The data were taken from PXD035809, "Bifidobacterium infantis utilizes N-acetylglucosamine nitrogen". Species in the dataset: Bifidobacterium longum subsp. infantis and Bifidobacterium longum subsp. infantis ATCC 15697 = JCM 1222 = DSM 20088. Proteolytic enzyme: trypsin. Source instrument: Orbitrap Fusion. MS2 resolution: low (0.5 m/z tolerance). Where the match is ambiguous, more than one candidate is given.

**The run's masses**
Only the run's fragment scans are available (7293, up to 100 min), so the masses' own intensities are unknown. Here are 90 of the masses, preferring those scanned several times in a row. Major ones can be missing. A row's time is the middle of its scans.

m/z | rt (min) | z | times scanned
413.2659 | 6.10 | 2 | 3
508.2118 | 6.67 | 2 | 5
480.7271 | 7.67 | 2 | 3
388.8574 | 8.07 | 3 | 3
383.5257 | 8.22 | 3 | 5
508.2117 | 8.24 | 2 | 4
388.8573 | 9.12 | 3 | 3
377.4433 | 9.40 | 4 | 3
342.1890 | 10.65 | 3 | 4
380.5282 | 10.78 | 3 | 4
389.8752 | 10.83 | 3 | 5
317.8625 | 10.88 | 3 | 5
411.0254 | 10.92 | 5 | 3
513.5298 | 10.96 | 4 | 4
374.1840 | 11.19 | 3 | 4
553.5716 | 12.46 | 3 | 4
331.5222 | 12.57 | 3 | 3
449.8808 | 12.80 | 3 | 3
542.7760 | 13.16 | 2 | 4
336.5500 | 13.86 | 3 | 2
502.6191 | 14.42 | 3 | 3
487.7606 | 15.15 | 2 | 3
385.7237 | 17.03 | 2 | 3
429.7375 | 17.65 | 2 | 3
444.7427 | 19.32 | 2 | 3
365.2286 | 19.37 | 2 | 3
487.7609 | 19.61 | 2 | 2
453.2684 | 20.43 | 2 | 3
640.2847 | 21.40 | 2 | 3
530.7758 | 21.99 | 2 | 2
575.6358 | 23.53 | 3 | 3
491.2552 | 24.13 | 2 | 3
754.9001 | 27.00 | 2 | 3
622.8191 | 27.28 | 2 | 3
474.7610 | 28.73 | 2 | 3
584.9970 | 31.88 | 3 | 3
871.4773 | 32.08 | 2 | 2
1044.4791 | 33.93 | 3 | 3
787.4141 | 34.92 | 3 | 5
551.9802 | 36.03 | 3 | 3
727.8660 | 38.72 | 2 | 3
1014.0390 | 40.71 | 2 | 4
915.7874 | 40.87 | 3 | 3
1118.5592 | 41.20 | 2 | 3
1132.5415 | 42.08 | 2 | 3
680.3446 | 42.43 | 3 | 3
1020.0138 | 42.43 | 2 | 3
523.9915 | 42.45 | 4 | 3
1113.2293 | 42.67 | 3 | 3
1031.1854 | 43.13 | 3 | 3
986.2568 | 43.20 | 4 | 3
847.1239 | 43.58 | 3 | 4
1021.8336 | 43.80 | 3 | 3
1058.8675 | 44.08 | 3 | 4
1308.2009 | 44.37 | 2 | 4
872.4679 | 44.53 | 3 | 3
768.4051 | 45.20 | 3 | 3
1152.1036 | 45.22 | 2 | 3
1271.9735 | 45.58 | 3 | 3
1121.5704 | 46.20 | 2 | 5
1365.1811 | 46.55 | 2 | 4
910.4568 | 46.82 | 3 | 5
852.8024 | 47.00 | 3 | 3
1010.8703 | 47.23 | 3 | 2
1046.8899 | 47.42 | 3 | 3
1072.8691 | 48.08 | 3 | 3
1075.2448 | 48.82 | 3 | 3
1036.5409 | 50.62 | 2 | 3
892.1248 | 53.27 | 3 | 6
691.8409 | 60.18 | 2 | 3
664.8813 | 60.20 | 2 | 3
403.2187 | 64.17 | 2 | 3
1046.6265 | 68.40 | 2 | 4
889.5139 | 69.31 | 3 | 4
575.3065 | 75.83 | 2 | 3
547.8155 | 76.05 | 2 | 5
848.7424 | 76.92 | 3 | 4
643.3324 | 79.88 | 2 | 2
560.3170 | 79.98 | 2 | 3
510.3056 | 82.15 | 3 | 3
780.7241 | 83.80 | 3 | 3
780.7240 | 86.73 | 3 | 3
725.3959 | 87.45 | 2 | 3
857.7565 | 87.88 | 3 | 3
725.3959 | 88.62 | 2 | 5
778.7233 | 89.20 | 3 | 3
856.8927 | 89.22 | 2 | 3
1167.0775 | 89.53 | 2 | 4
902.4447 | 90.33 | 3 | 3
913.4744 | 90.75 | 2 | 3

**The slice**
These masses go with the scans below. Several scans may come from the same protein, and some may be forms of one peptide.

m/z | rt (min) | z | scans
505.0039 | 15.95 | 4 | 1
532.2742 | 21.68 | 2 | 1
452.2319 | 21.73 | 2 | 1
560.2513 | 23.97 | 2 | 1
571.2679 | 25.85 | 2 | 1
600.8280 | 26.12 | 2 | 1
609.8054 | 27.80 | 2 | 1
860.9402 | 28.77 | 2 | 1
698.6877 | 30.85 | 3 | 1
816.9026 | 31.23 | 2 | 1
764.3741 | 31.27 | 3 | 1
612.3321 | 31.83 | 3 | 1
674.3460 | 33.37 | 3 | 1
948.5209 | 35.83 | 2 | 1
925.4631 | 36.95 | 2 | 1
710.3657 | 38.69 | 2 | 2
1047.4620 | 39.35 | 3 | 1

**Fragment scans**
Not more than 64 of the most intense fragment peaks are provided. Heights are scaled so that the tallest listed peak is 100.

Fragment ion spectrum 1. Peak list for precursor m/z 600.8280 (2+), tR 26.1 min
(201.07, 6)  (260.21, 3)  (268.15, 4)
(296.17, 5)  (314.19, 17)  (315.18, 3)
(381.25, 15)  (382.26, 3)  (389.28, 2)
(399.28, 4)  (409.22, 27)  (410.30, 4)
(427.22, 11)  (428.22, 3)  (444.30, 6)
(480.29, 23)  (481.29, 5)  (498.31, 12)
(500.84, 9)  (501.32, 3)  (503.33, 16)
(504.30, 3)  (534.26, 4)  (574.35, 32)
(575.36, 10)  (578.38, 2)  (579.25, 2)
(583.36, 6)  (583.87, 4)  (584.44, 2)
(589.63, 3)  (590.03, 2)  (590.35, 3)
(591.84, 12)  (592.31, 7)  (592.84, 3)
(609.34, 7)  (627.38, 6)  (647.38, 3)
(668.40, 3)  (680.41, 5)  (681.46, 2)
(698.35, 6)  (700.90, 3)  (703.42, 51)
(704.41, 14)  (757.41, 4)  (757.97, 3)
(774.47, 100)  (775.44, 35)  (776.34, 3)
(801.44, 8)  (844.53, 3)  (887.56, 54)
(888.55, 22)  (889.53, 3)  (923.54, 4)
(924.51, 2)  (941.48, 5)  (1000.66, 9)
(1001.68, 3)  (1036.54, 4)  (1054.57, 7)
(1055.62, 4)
Labelled peaks:
201.07,b2
260.21,y2
296.17,b3-18
314.19,b3
389.28,y3
399.28,a4
409.22,b4-18
427.22,b4
428.22,b4 isotope
444.30,y8^2+
480.29,b5-18
481.29,b5-18 isotope
498.31,b5
500.84,y9^2+
503.33,y4
504.30,y4 isotope
574.35,y5
575.36,y5 isotope
591.84,precursor-18^2+
609.34,b6-18
627.38,b6
680.41,b7-18
681.46,b7-18 isotope
698.35,b7
703.42,y6
704.41,y6 isotope
757.41,y7-17
774.47,y7
775.44,y7 isotope
887.56,y8
888.55,y8 isotope
923.54,b9-18
941.48,b9
1000.66,y9
1001.68,y9 isotope
1036.54,b10-18
Leading candidate: EAIIAEANELK 99%
Protein: DUF349 domain-containing protein (Blon_0704, B7GPS8)

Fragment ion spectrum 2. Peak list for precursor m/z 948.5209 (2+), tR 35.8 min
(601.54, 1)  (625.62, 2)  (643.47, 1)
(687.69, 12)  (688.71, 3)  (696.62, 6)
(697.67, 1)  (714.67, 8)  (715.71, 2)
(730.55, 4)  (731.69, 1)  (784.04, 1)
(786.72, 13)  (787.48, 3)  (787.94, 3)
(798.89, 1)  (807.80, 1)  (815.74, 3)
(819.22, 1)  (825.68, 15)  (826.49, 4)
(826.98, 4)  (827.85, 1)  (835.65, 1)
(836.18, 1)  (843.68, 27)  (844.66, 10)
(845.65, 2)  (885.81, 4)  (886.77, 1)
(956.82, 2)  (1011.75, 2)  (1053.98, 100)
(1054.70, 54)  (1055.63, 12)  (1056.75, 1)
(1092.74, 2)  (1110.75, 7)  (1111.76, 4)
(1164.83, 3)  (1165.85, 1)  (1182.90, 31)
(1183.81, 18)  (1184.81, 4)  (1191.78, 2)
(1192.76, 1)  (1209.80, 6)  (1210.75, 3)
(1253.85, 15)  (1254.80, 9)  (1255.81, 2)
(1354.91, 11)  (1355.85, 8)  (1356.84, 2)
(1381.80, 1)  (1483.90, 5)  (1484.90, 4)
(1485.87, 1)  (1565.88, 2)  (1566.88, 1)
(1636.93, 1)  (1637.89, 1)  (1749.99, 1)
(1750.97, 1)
Labelled peaks:
625.62,b6-18
687.69,y7
688.71,y7 isotope
696.62,b7-18
697.67,b7-18 isotope
714.67,b7
715.71,b7 isotope
786.72,y8
815.74,a8
825.68,b8-18
826.49,b8-18 isotope
843.68,b8
844.66,b8 isotope
885.81,y9
886.77,y9 isotope
1053.98,y11
1110.75,b11
1111.76,b11 isotope
1164.83,y12-18
1182.90,y12
1183.81,y12 isotope
1209.80,b12
1210.75,b12 isotope
1253.85,y13
1254.80,y13 isotope
1354.91,y14
1355.85,y14 isotope
1483.90,y15
1484.90,y15 isotope
Leading candidate: LLGEETAEPAVVGDLAALK 99%
Protein: DUF349 domain-containing protein (Blon_0704, B7GPS8)

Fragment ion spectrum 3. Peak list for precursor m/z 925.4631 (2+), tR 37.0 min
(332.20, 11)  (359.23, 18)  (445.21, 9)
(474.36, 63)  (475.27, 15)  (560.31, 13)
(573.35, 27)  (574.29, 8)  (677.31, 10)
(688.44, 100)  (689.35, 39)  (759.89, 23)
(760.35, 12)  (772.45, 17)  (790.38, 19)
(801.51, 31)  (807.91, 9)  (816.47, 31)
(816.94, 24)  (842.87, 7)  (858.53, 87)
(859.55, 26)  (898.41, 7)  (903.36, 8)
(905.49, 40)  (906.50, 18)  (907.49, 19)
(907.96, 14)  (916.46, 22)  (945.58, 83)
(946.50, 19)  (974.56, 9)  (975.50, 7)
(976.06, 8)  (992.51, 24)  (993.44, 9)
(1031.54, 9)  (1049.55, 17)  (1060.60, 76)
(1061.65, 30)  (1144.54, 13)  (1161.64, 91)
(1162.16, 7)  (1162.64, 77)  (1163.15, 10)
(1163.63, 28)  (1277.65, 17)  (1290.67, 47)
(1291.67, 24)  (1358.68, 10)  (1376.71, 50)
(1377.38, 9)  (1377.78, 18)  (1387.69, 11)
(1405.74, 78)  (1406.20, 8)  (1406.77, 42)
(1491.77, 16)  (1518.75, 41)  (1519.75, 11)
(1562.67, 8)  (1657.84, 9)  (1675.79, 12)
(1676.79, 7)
Labelled peaks:
332.20,b3
359.23,y3
445.21,b4
474.36,y4
475.27,y4 isotope
560.31,b5
573.35,y5
574.29,y5 isotope
688.44,y6
759.89,y14^2+
772.45,b7-18
790.38,b7
801.51,y7
816.47,y15^2+
842.87,y16-18^2+
858.53,y8
859.55,y8 isotope
905.49,b8
906.50,b8 isotope
916.46,precursor-18^2+
945.58,y9
946.50,y9 isotope
974.56,b9-18
992.51,b9
993.44,b9 isotope
1031.54,b10-18
1049.55,b10
1060.60,y10
1061.65,y10 isotope
1144.54,b11-18 or y11-17
1161.64,y11
1277.65,b12
1290.67,y12
1291.67,y12 isotope
1358.68,b13-18
1376.71,b13
1387.69,y13-18
1405.74,y13
1491.77,b14
1518.75,y14
1519.75,y14 isotope
1562.67,b15
1657.84,b16-18
1675.79,b16
1676.79,b16 isotope
Leading candidate: FAILDETDSGLDVDALR 99%
Protein: FeS assembly ATPase SufC (Blon_1592, B7GS91)

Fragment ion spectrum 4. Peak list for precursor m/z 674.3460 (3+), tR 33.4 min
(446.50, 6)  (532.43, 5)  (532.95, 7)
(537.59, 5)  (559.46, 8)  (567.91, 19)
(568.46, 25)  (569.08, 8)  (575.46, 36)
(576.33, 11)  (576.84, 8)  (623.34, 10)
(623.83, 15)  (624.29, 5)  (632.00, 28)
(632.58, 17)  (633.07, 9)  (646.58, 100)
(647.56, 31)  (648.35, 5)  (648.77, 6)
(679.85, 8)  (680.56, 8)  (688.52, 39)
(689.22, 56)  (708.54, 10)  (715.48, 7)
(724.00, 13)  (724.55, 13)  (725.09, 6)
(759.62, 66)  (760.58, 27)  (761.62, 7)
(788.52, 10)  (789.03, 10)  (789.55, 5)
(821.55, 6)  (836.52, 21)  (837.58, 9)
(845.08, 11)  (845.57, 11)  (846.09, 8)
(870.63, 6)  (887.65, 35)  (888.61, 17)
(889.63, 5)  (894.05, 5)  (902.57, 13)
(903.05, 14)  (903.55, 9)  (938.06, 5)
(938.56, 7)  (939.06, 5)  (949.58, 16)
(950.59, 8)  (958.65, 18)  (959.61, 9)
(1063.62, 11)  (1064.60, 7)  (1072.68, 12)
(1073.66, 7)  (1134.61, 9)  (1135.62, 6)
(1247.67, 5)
Labelled peaks:
446.50,y4
532.43,b9^2+
567.91,b10^2+
575.46,y5
576.33,y5 isotope
632.00,b11^2+
646.58,y6
647.56,y6 isotope
688.52,b12^2+
708.54,b6
724.00,b13^2+
759.62,y7
760.58,y7 isotope
788.52,b14^2+
836.52,b7
837.58,b7 isotope
845.08,b15^2+
870.63,y8-17
887.65,y8
888.61,y8 isotope
902.57,b16^2+
949.58,b8
950.59,b8 isotope
958.65,y9
959.61,y9 isotope
1063.62,b9
1064.60,b9 isotope
1072.68,y10
1073.66,y10 isotope
1134.61,b10
1135.62,b10 isotope
Leading candidate: KSSFEEQLNAQLAELDAK 99%
Protein: DUF349 domain-containing protein (Blon_0704, B7GPS8)

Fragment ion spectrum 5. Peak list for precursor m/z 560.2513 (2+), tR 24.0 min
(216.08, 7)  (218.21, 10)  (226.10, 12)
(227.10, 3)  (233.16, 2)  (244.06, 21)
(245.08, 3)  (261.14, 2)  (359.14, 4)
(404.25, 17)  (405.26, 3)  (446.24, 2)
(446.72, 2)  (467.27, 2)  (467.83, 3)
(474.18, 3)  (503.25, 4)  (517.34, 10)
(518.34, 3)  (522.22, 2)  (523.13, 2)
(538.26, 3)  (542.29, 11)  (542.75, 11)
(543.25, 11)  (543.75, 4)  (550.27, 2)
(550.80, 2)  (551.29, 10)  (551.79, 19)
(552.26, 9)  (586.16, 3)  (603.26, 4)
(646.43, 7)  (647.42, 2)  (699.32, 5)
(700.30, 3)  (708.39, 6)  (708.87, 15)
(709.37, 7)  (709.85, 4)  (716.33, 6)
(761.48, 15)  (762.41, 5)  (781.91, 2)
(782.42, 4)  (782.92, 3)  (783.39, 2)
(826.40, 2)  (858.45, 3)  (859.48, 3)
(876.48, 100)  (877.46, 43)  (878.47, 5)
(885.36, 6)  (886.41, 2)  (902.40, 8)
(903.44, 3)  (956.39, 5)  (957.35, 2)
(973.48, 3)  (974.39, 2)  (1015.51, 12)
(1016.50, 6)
Labelled peaks:
216.08,a2
218.21,y2
226.10,b2-18
244.06,b2
359.14,b3
404.25,y3
405.26,y3 isotope
446.24,a4
474.18,b4
503.25,y8^2+
517.34,y4
518.34,y4 isotope
551.29,precursor-18^2+
586.16,b5-17
603.26,b5
646.43,y5
647.42,y5 isotope
699.32,b6-17
700.30,b6-17 isotope
716.33,b6
761.48,y6
762.41,y6 isotope
858.45,y7-18
876.48,y7
877.46,y7 isotope
885.36,b7-17
886.41,b7-17 isotope
902.40,b7
903.44,b7 isotope
956.39,b8-17
957.35,b8-17 isotope
973.48,b8
974.39,b8 isotope
Leading candidate: NEDDELWAK 99%
Protein: DUF349 domain-containing protein (Blon_0704, B7GPS8)

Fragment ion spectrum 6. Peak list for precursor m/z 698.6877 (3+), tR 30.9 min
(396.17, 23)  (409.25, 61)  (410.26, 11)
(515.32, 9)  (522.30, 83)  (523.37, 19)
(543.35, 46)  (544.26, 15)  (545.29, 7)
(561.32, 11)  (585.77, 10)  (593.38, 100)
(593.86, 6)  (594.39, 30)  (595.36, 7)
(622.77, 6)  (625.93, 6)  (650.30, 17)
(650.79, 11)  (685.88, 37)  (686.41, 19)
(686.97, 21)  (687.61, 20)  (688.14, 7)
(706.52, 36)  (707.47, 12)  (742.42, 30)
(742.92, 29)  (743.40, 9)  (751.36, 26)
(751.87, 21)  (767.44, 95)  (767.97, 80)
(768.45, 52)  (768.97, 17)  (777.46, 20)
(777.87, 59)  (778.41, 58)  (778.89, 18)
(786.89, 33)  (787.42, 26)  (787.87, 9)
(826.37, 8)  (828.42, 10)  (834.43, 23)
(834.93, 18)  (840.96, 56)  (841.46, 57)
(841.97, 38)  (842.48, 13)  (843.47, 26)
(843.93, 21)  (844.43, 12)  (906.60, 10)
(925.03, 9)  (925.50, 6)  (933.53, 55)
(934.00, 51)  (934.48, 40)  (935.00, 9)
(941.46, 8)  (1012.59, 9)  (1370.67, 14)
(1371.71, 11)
Labelled peaks:
396.17,b4-18
409.25,y3
410.26,y3 isotope
522.30,y4
523.37,y4 isotope
561.32,b5
585.77,b11-18^2+
593.38,y5
622.77,y17^3+
625.93,y11^2+
650.79,b12-17^2+ or b12-18^2+
685.88,b13-18^2+
706.52,y6
707.47,y6 isotope
742.42,b14-18^2+
751.36,b14^2+
767.44,y14^2+
777.46,y7
777.87,b15-18^2+
786.89,b15^2+
826.37,b8-18
834.43,b16-18^2+
840.96,y15^2+
843.47,b16^2+
906.60,y8
933.53,y17^2+
1370.67,b13-18
1371.71,b13-18 isotope
Leading candidate: EVGQFPDASKEEALALYAR 99%
Protein: DUF349 domain-containing protein (Blon_0704, B7GPS8)

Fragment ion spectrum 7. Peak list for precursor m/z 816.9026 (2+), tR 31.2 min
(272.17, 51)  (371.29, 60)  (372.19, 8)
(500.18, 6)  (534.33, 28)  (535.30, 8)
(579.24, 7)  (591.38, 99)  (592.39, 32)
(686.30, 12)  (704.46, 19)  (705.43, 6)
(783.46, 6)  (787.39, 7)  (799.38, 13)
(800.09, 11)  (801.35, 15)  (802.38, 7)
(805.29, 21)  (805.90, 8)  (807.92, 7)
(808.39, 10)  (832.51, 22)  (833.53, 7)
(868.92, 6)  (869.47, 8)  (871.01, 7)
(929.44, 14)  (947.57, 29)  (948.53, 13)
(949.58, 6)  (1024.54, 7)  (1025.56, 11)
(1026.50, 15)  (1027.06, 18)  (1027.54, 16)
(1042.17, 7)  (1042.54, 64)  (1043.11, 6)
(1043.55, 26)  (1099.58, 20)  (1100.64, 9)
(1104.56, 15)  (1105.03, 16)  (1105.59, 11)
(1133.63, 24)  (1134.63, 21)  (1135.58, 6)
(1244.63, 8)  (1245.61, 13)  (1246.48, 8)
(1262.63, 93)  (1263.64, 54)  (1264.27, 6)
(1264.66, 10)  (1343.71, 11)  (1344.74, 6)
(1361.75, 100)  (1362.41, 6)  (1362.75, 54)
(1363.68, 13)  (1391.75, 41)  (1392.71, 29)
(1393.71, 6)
Labelled peaks:
272.17,y2
371.29,y3 or b3
500.18,b4
534.33,y4
535.30,y4 isotope
591.38,y5
592.39,y5 isotope
686.30,b5
704.46,y6
705.43,y6 isotope
783.46,b6-18
801.35,b6
802.38,b6 isotope
807.92,precursor-18^2+
832.51,y7
833.53,y7 isotope
929.44,b7
947.57,y8
948.53,y8 isotope
1024.54,b8-18
1025.56,b8-17
1042.54,b8
1099.58,b9
1100.64,b9 isotope
1133.63,y9
1134.63,y9 isotope
1244.63,b10-18 or y10-18
1245.61,b10-17 or y10-17
1262.63,y10
1263.64,y10 isotope
1343.71,b11-18
1361.75,b11
1391.75,y11
1392.71,y11 isotope
Leading candidate: IQEEWDQIGYVPR 99%
Protein: DUF349 domain-containing protein (Blon_0704, B7GPS8)

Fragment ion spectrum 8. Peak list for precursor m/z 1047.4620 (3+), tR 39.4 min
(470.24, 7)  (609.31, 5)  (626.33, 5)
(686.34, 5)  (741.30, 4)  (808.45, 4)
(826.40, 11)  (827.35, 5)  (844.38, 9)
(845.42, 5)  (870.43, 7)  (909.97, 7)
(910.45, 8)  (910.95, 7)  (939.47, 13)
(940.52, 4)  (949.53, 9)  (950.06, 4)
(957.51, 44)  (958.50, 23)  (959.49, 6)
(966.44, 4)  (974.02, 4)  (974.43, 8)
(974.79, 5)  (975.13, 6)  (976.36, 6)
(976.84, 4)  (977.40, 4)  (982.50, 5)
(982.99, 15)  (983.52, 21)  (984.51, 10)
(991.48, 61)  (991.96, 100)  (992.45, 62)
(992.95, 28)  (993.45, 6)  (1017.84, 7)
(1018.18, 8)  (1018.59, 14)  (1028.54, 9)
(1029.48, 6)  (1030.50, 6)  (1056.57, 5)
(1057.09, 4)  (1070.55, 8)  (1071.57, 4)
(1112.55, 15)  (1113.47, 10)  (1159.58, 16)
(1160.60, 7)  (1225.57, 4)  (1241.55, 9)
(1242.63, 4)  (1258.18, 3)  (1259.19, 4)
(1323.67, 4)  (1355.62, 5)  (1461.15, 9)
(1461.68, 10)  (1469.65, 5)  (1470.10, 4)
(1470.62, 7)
Labelled peaks:
626.33,b7
741.30,b8
870.43,b9
909.97,b17^2+
949.53,y10
982.50,b18-18^2+
983.52,b10
984.51,b10 isotope
991.48,b18^2+
1028.54,y11-18
1029.48,y11-18 isotope
1112.55,b11
1113.47,b11 isotope
1159.58,y12
1160.60,y12 isotope
1241.55,b12
1242.63,b12 isotope
1355.62,b13
1469.65,b28^2+
Leading candidate: TGGPELADELEENGYDQYLPEGADSESALA 90%
Protein: FeS assembly ATPase SufC (Blon_1592, B7GS91)

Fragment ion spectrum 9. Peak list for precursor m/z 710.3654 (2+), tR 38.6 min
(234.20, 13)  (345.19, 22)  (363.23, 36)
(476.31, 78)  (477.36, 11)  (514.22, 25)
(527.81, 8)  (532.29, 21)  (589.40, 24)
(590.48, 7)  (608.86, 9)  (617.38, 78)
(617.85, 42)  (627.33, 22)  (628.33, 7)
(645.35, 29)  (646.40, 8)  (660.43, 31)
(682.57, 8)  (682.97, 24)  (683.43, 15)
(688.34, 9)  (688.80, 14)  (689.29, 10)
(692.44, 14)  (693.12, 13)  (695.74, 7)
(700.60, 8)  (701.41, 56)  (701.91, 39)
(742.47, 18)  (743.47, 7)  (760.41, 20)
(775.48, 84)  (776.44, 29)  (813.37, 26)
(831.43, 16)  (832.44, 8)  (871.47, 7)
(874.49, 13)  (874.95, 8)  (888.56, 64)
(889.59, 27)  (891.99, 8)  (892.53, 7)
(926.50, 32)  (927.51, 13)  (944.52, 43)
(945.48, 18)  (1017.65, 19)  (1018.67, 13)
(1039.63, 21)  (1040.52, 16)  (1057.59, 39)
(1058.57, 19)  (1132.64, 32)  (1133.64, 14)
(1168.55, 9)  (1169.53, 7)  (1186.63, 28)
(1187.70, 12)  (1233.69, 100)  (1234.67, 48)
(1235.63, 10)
Labelled peaks:
234.20,y2
345.19,y3-18
363.23,y3
476.31,y4
477.36,y4 isotope
514.22,b5-18
532.29,b5
589.40,y5
590.48,y5 isotope
617.38,y11^2+
627.33,b6-18
645.35,b6
646.40,b6 isotope
660.43,y6
701.41,precursor-18^2+
742.47,b7-18
743.47,b7-18 isotope
760.41,b7
775.48,y7
776.44,y7 isotope
813.37,b8-18
831.43,b8
832.44,b8 isotope
871.47,y8-17
888.56,y8
889.59,y8 isotope
926.50,b9-18
927.51,b9-18 isotope
944.52,b9
945.48,b9 isotope
1017.65,y9
1018.67,y9 isotope
1039.63,b10-18
1040.52,b10-18 isotope
1057.59,b10
1058.57,b10 isotope
1132.64,y10
1133.64,y10 isotope
1168.55,b11-18
1169.53,b11-18 isotope
1186.63,b11
1187.70,b11 isotope
1233.69,y11
1234.67,y11 isotope
Leading candidate: SVTDEIDALLESK 99%
Protein: Ribosome-recycling factor (frr, B7GQS1)

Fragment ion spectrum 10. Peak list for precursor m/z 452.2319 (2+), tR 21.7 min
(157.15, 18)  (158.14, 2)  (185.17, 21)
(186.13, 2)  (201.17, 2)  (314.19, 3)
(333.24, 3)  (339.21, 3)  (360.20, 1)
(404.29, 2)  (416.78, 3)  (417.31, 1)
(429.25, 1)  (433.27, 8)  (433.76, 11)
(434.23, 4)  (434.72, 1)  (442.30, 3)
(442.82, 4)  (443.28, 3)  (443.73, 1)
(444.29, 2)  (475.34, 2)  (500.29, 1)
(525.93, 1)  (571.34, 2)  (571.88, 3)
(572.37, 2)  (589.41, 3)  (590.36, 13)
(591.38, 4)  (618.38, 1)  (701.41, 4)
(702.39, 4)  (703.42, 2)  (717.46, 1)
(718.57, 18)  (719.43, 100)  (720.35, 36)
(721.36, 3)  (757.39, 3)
Labelled peaks:
157.15,a2
185.17,b2
314.19,b3
333.24,y2
404.29,y3
416.78,y7^2+
429.25,b4
500.29,b5
571.34,b6
590.36,y5
591.38,y5 isotope
701.41,y6-18
719.43,y6
720.35,y6 isotope
757.39,b7
Leading candidate: AIEDAAWK 99%
Protein: DUF349 domain-containing protein (Blon_0704, B7GPS8)

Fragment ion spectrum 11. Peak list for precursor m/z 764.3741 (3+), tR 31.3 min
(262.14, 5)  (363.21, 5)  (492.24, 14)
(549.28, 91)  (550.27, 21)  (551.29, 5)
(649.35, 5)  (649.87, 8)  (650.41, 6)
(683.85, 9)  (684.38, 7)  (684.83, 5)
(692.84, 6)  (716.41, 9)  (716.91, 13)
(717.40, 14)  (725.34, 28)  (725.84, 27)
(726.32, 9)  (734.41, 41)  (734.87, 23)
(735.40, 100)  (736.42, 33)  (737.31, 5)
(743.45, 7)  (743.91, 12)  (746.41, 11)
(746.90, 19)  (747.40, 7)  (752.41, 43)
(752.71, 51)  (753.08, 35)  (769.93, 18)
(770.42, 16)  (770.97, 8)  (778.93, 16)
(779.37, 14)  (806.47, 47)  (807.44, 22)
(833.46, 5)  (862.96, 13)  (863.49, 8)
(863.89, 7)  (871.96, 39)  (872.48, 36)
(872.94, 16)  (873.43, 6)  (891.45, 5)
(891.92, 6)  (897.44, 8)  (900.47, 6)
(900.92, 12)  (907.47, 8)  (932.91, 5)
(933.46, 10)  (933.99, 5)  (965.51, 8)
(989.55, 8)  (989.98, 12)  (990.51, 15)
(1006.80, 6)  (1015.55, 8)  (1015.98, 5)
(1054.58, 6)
Labelled peaks:
262.14,y2
363.21,y3
492.24,y4
549.28,y5
550.27,y5 isotope
649.35,b12^2+
683.85,b13-18^2+
692.84,b13^2+
717.40,y6-18
734.41,b14-18^2+
735.40,y6
736.42,y6 isotope
743.45,b14^2+
769.93,b15-18^2+
778.93,b15^2+
806.47,y7
807.44,y7 isotope
862.96,b16-18^2+
871.96,b16^2+
891.45,b17-18^2+
897.44,y16^2+
900.92,b17^2+
907.47,y8
932.91,y17^2+
989.55,y18^2+
1015.55,b19^2+
1054.58,b10
Leading candidate: EAIIAEANELKDSTAWGETSR 99%
Protein: DUF349 domain-containing protein (Blon_0704, B7GPS8)

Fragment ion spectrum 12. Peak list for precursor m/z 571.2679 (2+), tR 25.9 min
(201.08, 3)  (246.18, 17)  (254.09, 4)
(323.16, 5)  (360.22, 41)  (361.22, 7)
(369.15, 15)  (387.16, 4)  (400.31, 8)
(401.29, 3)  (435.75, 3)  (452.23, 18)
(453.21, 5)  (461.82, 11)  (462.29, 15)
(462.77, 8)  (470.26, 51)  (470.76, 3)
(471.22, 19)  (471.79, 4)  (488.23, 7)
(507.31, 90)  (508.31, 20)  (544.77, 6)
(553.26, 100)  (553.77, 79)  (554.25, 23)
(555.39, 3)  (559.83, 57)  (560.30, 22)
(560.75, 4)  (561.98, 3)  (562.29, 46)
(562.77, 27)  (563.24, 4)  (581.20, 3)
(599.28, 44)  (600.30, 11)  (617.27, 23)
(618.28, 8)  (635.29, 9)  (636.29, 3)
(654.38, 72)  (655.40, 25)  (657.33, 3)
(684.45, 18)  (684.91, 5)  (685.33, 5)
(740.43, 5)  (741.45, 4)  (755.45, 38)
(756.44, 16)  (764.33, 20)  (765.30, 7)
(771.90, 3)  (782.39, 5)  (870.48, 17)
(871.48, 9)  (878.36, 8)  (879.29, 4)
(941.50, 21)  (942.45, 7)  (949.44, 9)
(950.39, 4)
Labelled peaks:
201.08,b2
246.18,y2
254.09,b3-18
360.22,y3
361.22,y3 isotope
369.15,b4-18
387.16,b4
435.75,y7^2+
462.29,y8-18^2+
470.26,b5-18
488.23,b5
507.31,y4
508.31,y4 isotope
562.29,precursor-18^2+
617.27,b6-18
618.28,b6-18 isotope
635.29,b6
636.29,b6 isotope
654.38,y5
655.40,y5 isotope
755.45,y6
756.44,y6 isotope
764.33,b7-18
765.30,b7-18 isotope
782.39,b7
870.48,y7
871.48,y7 isotope
878.36,b8-18
879.29,b8-18 isotope
941.50,y8
942.45,y8 isotope
949.44,b9-18
Leading candidate: EAADTFFNAR 99%
Protein: DUF349 domain-containing protein (Blon_0704, B7GPS8)

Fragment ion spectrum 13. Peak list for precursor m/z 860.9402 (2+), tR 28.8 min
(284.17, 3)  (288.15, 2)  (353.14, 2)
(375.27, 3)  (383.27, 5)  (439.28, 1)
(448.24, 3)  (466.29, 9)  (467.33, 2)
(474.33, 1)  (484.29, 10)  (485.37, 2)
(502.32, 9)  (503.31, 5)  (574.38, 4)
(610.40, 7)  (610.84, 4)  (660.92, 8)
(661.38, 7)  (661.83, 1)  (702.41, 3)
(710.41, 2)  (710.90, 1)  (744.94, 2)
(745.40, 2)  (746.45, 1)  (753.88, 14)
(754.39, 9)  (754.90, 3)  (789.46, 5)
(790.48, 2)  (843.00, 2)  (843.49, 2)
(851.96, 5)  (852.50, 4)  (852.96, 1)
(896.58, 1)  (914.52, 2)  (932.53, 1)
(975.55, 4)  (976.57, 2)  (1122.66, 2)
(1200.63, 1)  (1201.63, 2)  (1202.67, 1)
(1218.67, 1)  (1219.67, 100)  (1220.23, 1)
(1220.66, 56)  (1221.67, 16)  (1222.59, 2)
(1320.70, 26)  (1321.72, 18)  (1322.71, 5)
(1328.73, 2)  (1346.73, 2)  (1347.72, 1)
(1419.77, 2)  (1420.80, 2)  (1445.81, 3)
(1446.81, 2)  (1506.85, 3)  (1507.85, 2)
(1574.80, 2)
Labelled peaks:
284.17,b3-18
375.27,y3
383.27,b4-18
484.29,b5-18
502.32,b5
503.31,y5
574.38,y6
610.40,y12^2+
660.92,y13^2+
702.41,y7
710.41,y14^2+
753.88,y15^2+
789.46,y8
790.48,y8 isotope
851.96,precursor-18^2+
914.52,b9-18
932.53,b9
975.55,y10
976.57,y10 isotope
1122.66,y11
1200.63,b12-18
1218.67,b12
1219.67,y12
1320.70,y13
1321.72,y13 isotope
1328.73,b14-18
1346.73,b14
1347.72,b14 isotope
1419.77,y14
1420.80,y14 isotope
1445.81,b15
1446.81,b15 isotope
1506.85,y15
1507.85,y15 isotope
1574.80,b16
Leading candidate: TLSVTPFDASQAGAVEK 99%
Protein: Ribosome-recycling factor (frr, B7GQS1)

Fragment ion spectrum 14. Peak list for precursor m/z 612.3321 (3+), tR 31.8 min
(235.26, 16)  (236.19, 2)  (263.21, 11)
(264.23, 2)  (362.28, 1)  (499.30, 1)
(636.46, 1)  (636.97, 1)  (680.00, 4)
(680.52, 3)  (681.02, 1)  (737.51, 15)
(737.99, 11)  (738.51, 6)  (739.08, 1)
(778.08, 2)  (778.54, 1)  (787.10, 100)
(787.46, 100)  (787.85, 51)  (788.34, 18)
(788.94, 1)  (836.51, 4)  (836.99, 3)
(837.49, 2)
Labelled peaks:
235.26,a2
263.21,b2
680.00,y13^2+
737.51,y14^2+
787.10,y15^2+
Leading candidate: YVVDSGEALLDGKDILK 90%
Protein: FeS assembly ATPase SufC (Blon_1592, B7GS91)

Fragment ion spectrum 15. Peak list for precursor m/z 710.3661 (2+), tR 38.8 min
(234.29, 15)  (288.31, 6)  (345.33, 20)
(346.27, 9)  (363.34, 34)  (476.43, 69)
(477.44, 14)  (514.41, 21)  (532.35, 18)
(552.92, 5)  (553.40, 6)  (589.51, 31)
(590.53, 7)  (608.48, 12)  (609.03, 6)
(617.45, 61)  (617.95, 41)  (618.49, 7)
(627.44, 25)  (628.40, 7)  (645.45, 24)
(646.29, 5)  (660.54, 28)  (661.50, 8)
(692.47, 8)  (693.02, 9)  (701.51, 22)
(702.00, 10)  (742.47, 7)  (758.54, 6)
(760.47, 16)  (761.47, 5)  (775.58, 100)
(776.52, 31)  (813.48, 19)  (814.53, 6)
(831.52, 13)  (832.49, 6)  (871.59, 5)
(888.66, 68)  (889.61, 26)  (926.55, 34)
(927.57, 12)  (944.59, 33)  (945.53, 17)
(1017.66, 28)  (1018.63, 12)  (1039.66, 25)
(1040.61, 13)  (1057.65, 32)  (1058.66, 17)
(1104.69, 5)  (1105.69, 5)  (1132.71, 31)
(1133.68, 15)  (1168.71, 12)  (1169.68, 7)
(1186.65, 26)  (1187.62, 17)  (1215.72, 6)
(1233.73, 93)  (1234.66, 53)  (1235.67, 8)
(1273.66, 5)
The same precursor as scan 9 and at about the same time. Shared peaks include scan 9's y5, y6, y7, y8, y9, y10, y11 and y11^2+.
Labelled peaks:
234.29,y2
288.31,b3
345.33,y3-18
363.34,y3
476.43,y4
477.44,y4 isotope
514.41,b5-18
532.35,b5
589.51,y5
590.53,y5 isotope
608.48,y11-18^2+
617.45,y11^2+
627.44,b6-18
628.40,b6-18 isotope
645.45,b6
646.29,b6 isotope
660.54,y6
661.50,y6 isotope
701.51,precursor-18^2+
742.47,b7-18
758.54,y7-17
760.47,b7
761.47,b7 isotope
775.58,y7
776.52,y7 isotope
813.48,b8-18
831.52,b8
832.49,b8 isotope
871.59,y8-17
888.66,y8
889.61,y8 isotope
926.55,b9-18
927.57,b9-18 isotope
944.59,b9
945.53,b9 isotope
1017.66,y9
1018.63,y9 isotope
1039.66,b10-18
1040.61,b10-18 isotope
1057.65,b10
1058.66,b10 isotope
1132.71,y10
1133.68,y10 isotope
1168.71,b11-18
1169.68,b11-18 isotope
1186.65,b11
1187.62,b11 isotope
1215.72,y11-18
1233.73,y11
1234.66,y11 isotope
1273.66,b12
Leading candidate: SVTDEIDALLESK 99%
Protein: Ribosome-recycling factor (frr, B7GQS1)

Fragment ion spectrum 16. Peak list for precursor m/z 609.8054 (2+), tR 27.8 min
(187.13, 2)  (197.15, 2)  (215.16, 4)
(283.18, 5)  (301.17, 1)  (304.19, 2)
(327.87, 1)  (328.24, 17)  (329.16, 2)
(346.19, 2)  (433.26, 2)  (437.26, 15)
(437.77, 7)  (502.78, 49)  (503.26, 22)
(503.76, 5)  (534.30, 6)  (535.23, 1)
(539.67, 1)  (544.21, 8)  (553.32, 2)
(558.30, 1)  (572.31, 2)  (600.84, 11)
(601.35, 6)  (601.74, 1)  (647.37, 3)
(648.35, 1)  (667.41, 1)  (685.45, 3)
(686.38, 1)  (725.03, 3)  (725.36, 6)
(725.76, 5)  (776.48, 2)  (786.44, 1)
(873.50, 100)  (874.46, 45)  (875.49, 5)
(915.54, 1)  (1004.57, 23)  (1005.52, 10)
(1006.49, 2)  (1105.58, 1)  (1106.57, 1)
Labelled peaks:
197.15,b2-18
215.16,b2
304.19,y2
328.24,b3-18
346.19,b3
433.26,y3
437.26,y7^2+
502.78,y8^2+
534.30,y4
535.23,y4 isotope
544.21,y9-18^2+ or a5
572.31,b5
600.84,precursor-18^2+
647.37,y5
648.35,y5 isotope
667.41,b6-18
685.45,b6
686.38,b6 isotope
776.48,y6
786.44,b7
873.50,y7
874.46,y7 isotope
915.54,b8
1004.57,y8
1005.52,y8 isotope
Leading candidate: LTMPELTEER 99%
Protein: Ribosome-recycling factor (frr, B7GQS1)

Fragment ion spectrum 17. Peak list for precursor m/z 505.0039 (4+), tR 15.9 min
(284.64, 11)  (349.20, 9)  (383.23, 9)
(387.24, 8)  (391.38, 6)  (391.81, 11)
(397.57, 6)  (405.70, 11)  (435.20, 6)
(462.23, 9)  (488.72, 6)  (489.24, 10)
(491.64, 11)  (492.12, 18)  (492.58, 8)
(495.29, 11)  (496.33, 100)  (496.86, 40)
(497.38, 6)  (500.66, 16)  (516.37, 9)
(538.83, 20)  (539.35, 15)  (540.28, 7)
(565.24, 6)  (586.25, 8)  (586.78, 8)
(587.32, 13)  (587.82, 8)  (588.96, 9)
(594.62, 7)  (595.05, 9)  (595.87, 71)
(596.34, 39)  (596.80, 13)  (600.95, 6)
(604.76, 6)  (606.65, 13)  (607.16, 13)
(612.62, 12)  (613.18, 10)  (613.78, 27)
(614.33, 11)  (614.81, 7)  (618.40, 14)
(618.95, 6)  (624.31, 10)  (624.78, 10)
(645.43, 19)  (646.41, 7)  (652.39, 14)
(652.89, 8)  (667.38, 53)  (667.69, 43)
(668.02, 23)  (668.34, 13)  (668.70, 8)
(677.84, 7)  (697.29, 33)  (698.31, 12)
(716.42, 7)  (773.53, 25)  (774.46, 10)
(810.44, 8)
Labelled peaks:
387.24,y7^2+
495.29,y9^2+
500.66,precursor-18^4+
516.37,y5
538.83,y10^2+
586.25,b5
595.87,y11^2+
645.43,y6
646.41,y6 isotope
652.39,y12^2+
697.29,b6-17
698.31,b6-17 isotope
716.42,y13^2+
773.53,y7
774.46,y7 isotope
810.44,b7-17
Leading candidate: QADRDQINSSEKENLAAK 99%
Protein: DUF349 domain-containing protein (Blon_0704, B7GPS8)

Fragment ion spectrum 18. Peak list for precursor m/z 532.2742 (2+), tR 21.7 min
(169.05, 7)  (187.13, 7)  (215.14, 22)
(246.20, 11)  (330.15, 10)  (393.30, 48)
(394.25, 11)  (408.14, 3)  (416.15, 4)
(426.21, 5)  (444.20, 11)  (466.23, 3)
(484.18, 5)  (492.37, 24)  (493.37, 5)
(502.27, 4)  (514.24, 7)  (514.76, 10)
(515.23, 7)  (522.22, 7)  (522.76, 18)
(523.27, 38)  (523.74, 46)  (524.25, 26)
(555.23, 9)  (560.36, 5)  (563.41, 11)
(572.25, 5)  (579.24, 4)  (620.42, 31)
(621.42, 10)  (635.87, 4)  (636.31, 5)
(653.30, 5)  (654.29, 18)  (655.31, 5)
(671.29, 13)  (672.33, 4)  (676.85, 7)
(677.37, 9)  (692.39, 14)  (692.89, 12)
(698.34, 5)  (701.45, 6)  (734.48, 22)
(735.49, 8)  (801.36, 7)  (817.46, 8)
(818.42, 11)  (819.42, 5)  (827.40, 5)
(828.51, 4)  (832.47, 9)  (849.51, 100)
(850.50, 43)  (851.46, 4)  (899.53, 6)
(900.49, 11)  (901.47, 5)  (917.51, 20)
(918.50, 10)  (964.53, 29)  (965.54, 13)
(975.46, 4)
Labelled peaks:
187.13,a2
215.14,b2
246.20,y2
330.15,b3
393.30,y3
394.25,y3 isotope
426.21,b4-18
444.20,b4
484.18,b5-17
492.37,y4
493.37,y4 isotope
523.74,precursor-18^2+
555.23,b6-17
563.41,y5
572.25,b6
620.42,y6
621.42,y6 isotope
653.30,b7-18
654.29,b7-17
655.31,b7-17 isotope
671.29,b7
672.33,b7 isotope
734.48,y7
735.49,y7 isotope
801.36,b8-17
818.42,b8
819.42,b8 isotope
832.47,y8-17
849.51,y8
850.50,y8 isotope
899.53,b9-18
900.49,b9-17
901.47,b9-17 isotope
917.51,b9
918.50,b9 isotope
964.53,y9
965.54,y9 isotope
Leading candidate: VDDNGAVFVK 99%
Protein: DUF349 domain-containing protein (Blon_0704, B7GPS8)

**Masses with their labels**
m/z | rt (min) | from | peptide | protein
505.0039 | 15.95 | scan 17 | QADRDQINSSEKENLAAK | DUF349 domain-containing protein (B7GPS8)
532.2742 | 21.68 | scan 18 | VDDNGAVFVK | DUF349 domain-containing protein (B7GPS8)
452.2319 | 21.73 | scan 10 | AIEDAAWK | DUF349 domain-containing protein (B7GPS8)
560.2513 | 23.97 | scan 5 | NEDDELWAK | DUF349 domain-containing protein (B7GPS8)
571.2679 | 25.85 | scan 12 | EAADTFFNAR | DUF349 domain-containing protein (B7GPS8)
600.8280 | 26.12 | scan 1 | EAIIAEANELK | DUF349 domain-containing protein (B7GPS8)
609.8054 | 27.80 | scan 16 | LTMPELTEER | frr
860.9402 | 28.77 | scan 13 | TLSVTPFDASQAGAVEK | frr
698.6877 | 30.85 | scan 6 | EVGQFPDASKEEALALYAR | DUF349 domain-containing protein (B7GPS8)
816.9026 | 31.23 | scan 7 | IQEEWDQIGYVPR | DUF349 domain-containing protein (B7GPS8)
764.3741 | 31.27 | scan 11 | EAIIAEANELKDSTAWGETSR | DUF349 domain-containing protein (B7GPS8)
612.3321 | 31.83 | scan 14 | YVVDSGEALLDGKDILK | FeS assembly ATPase SufC (B7GS91)
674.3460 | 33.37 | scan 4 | KSSFEEQLNAQLAELDAK | DUF349 domain-containing protein (B7GPS8)
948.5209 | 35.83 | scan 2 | LLGEETAEPAVVGDLAALK | DUF349 domain-containing protein (B7GPS8)
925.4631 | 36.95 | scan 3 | FAILDETDSGLDVDALR | FeS assembly ATPase SufC (B7GS91)
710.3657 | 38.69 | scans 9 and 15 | SVTDEIDALLESK | frr
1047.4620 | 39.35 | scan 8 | TGGPELADELEENGYDQYLPEGADSESALA | FeS assembly ATPase SufC (B7GS91)

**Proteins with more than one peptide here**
- Scans 1, 2, 4, 5, 6, 7, 10, 11, 12, 17 and 18: 11 peptides of DUF349 domain-containing protein (Blon_0704, B7GPS8). These scans cover residues 90-99, 106-124, 156-174, 292-312, 330-338, 341-368, 397-409, 428-435 and 445-462 of its 490 residues.
- Scans 3, 8 and 14: 3 peptides of FeS assembly ATPase SufC (Blon_1592, B7GS91). These scans cover residues 59-75, 168-184 and 230-259 of its 259 residues.
- Scans 9, 13, 15 and 16: 3 peptides of Ribosome-recycling factor (frr, B7GQS1). These scans cover residues 62-78, 98-107 and 164-176 of its 183 residues.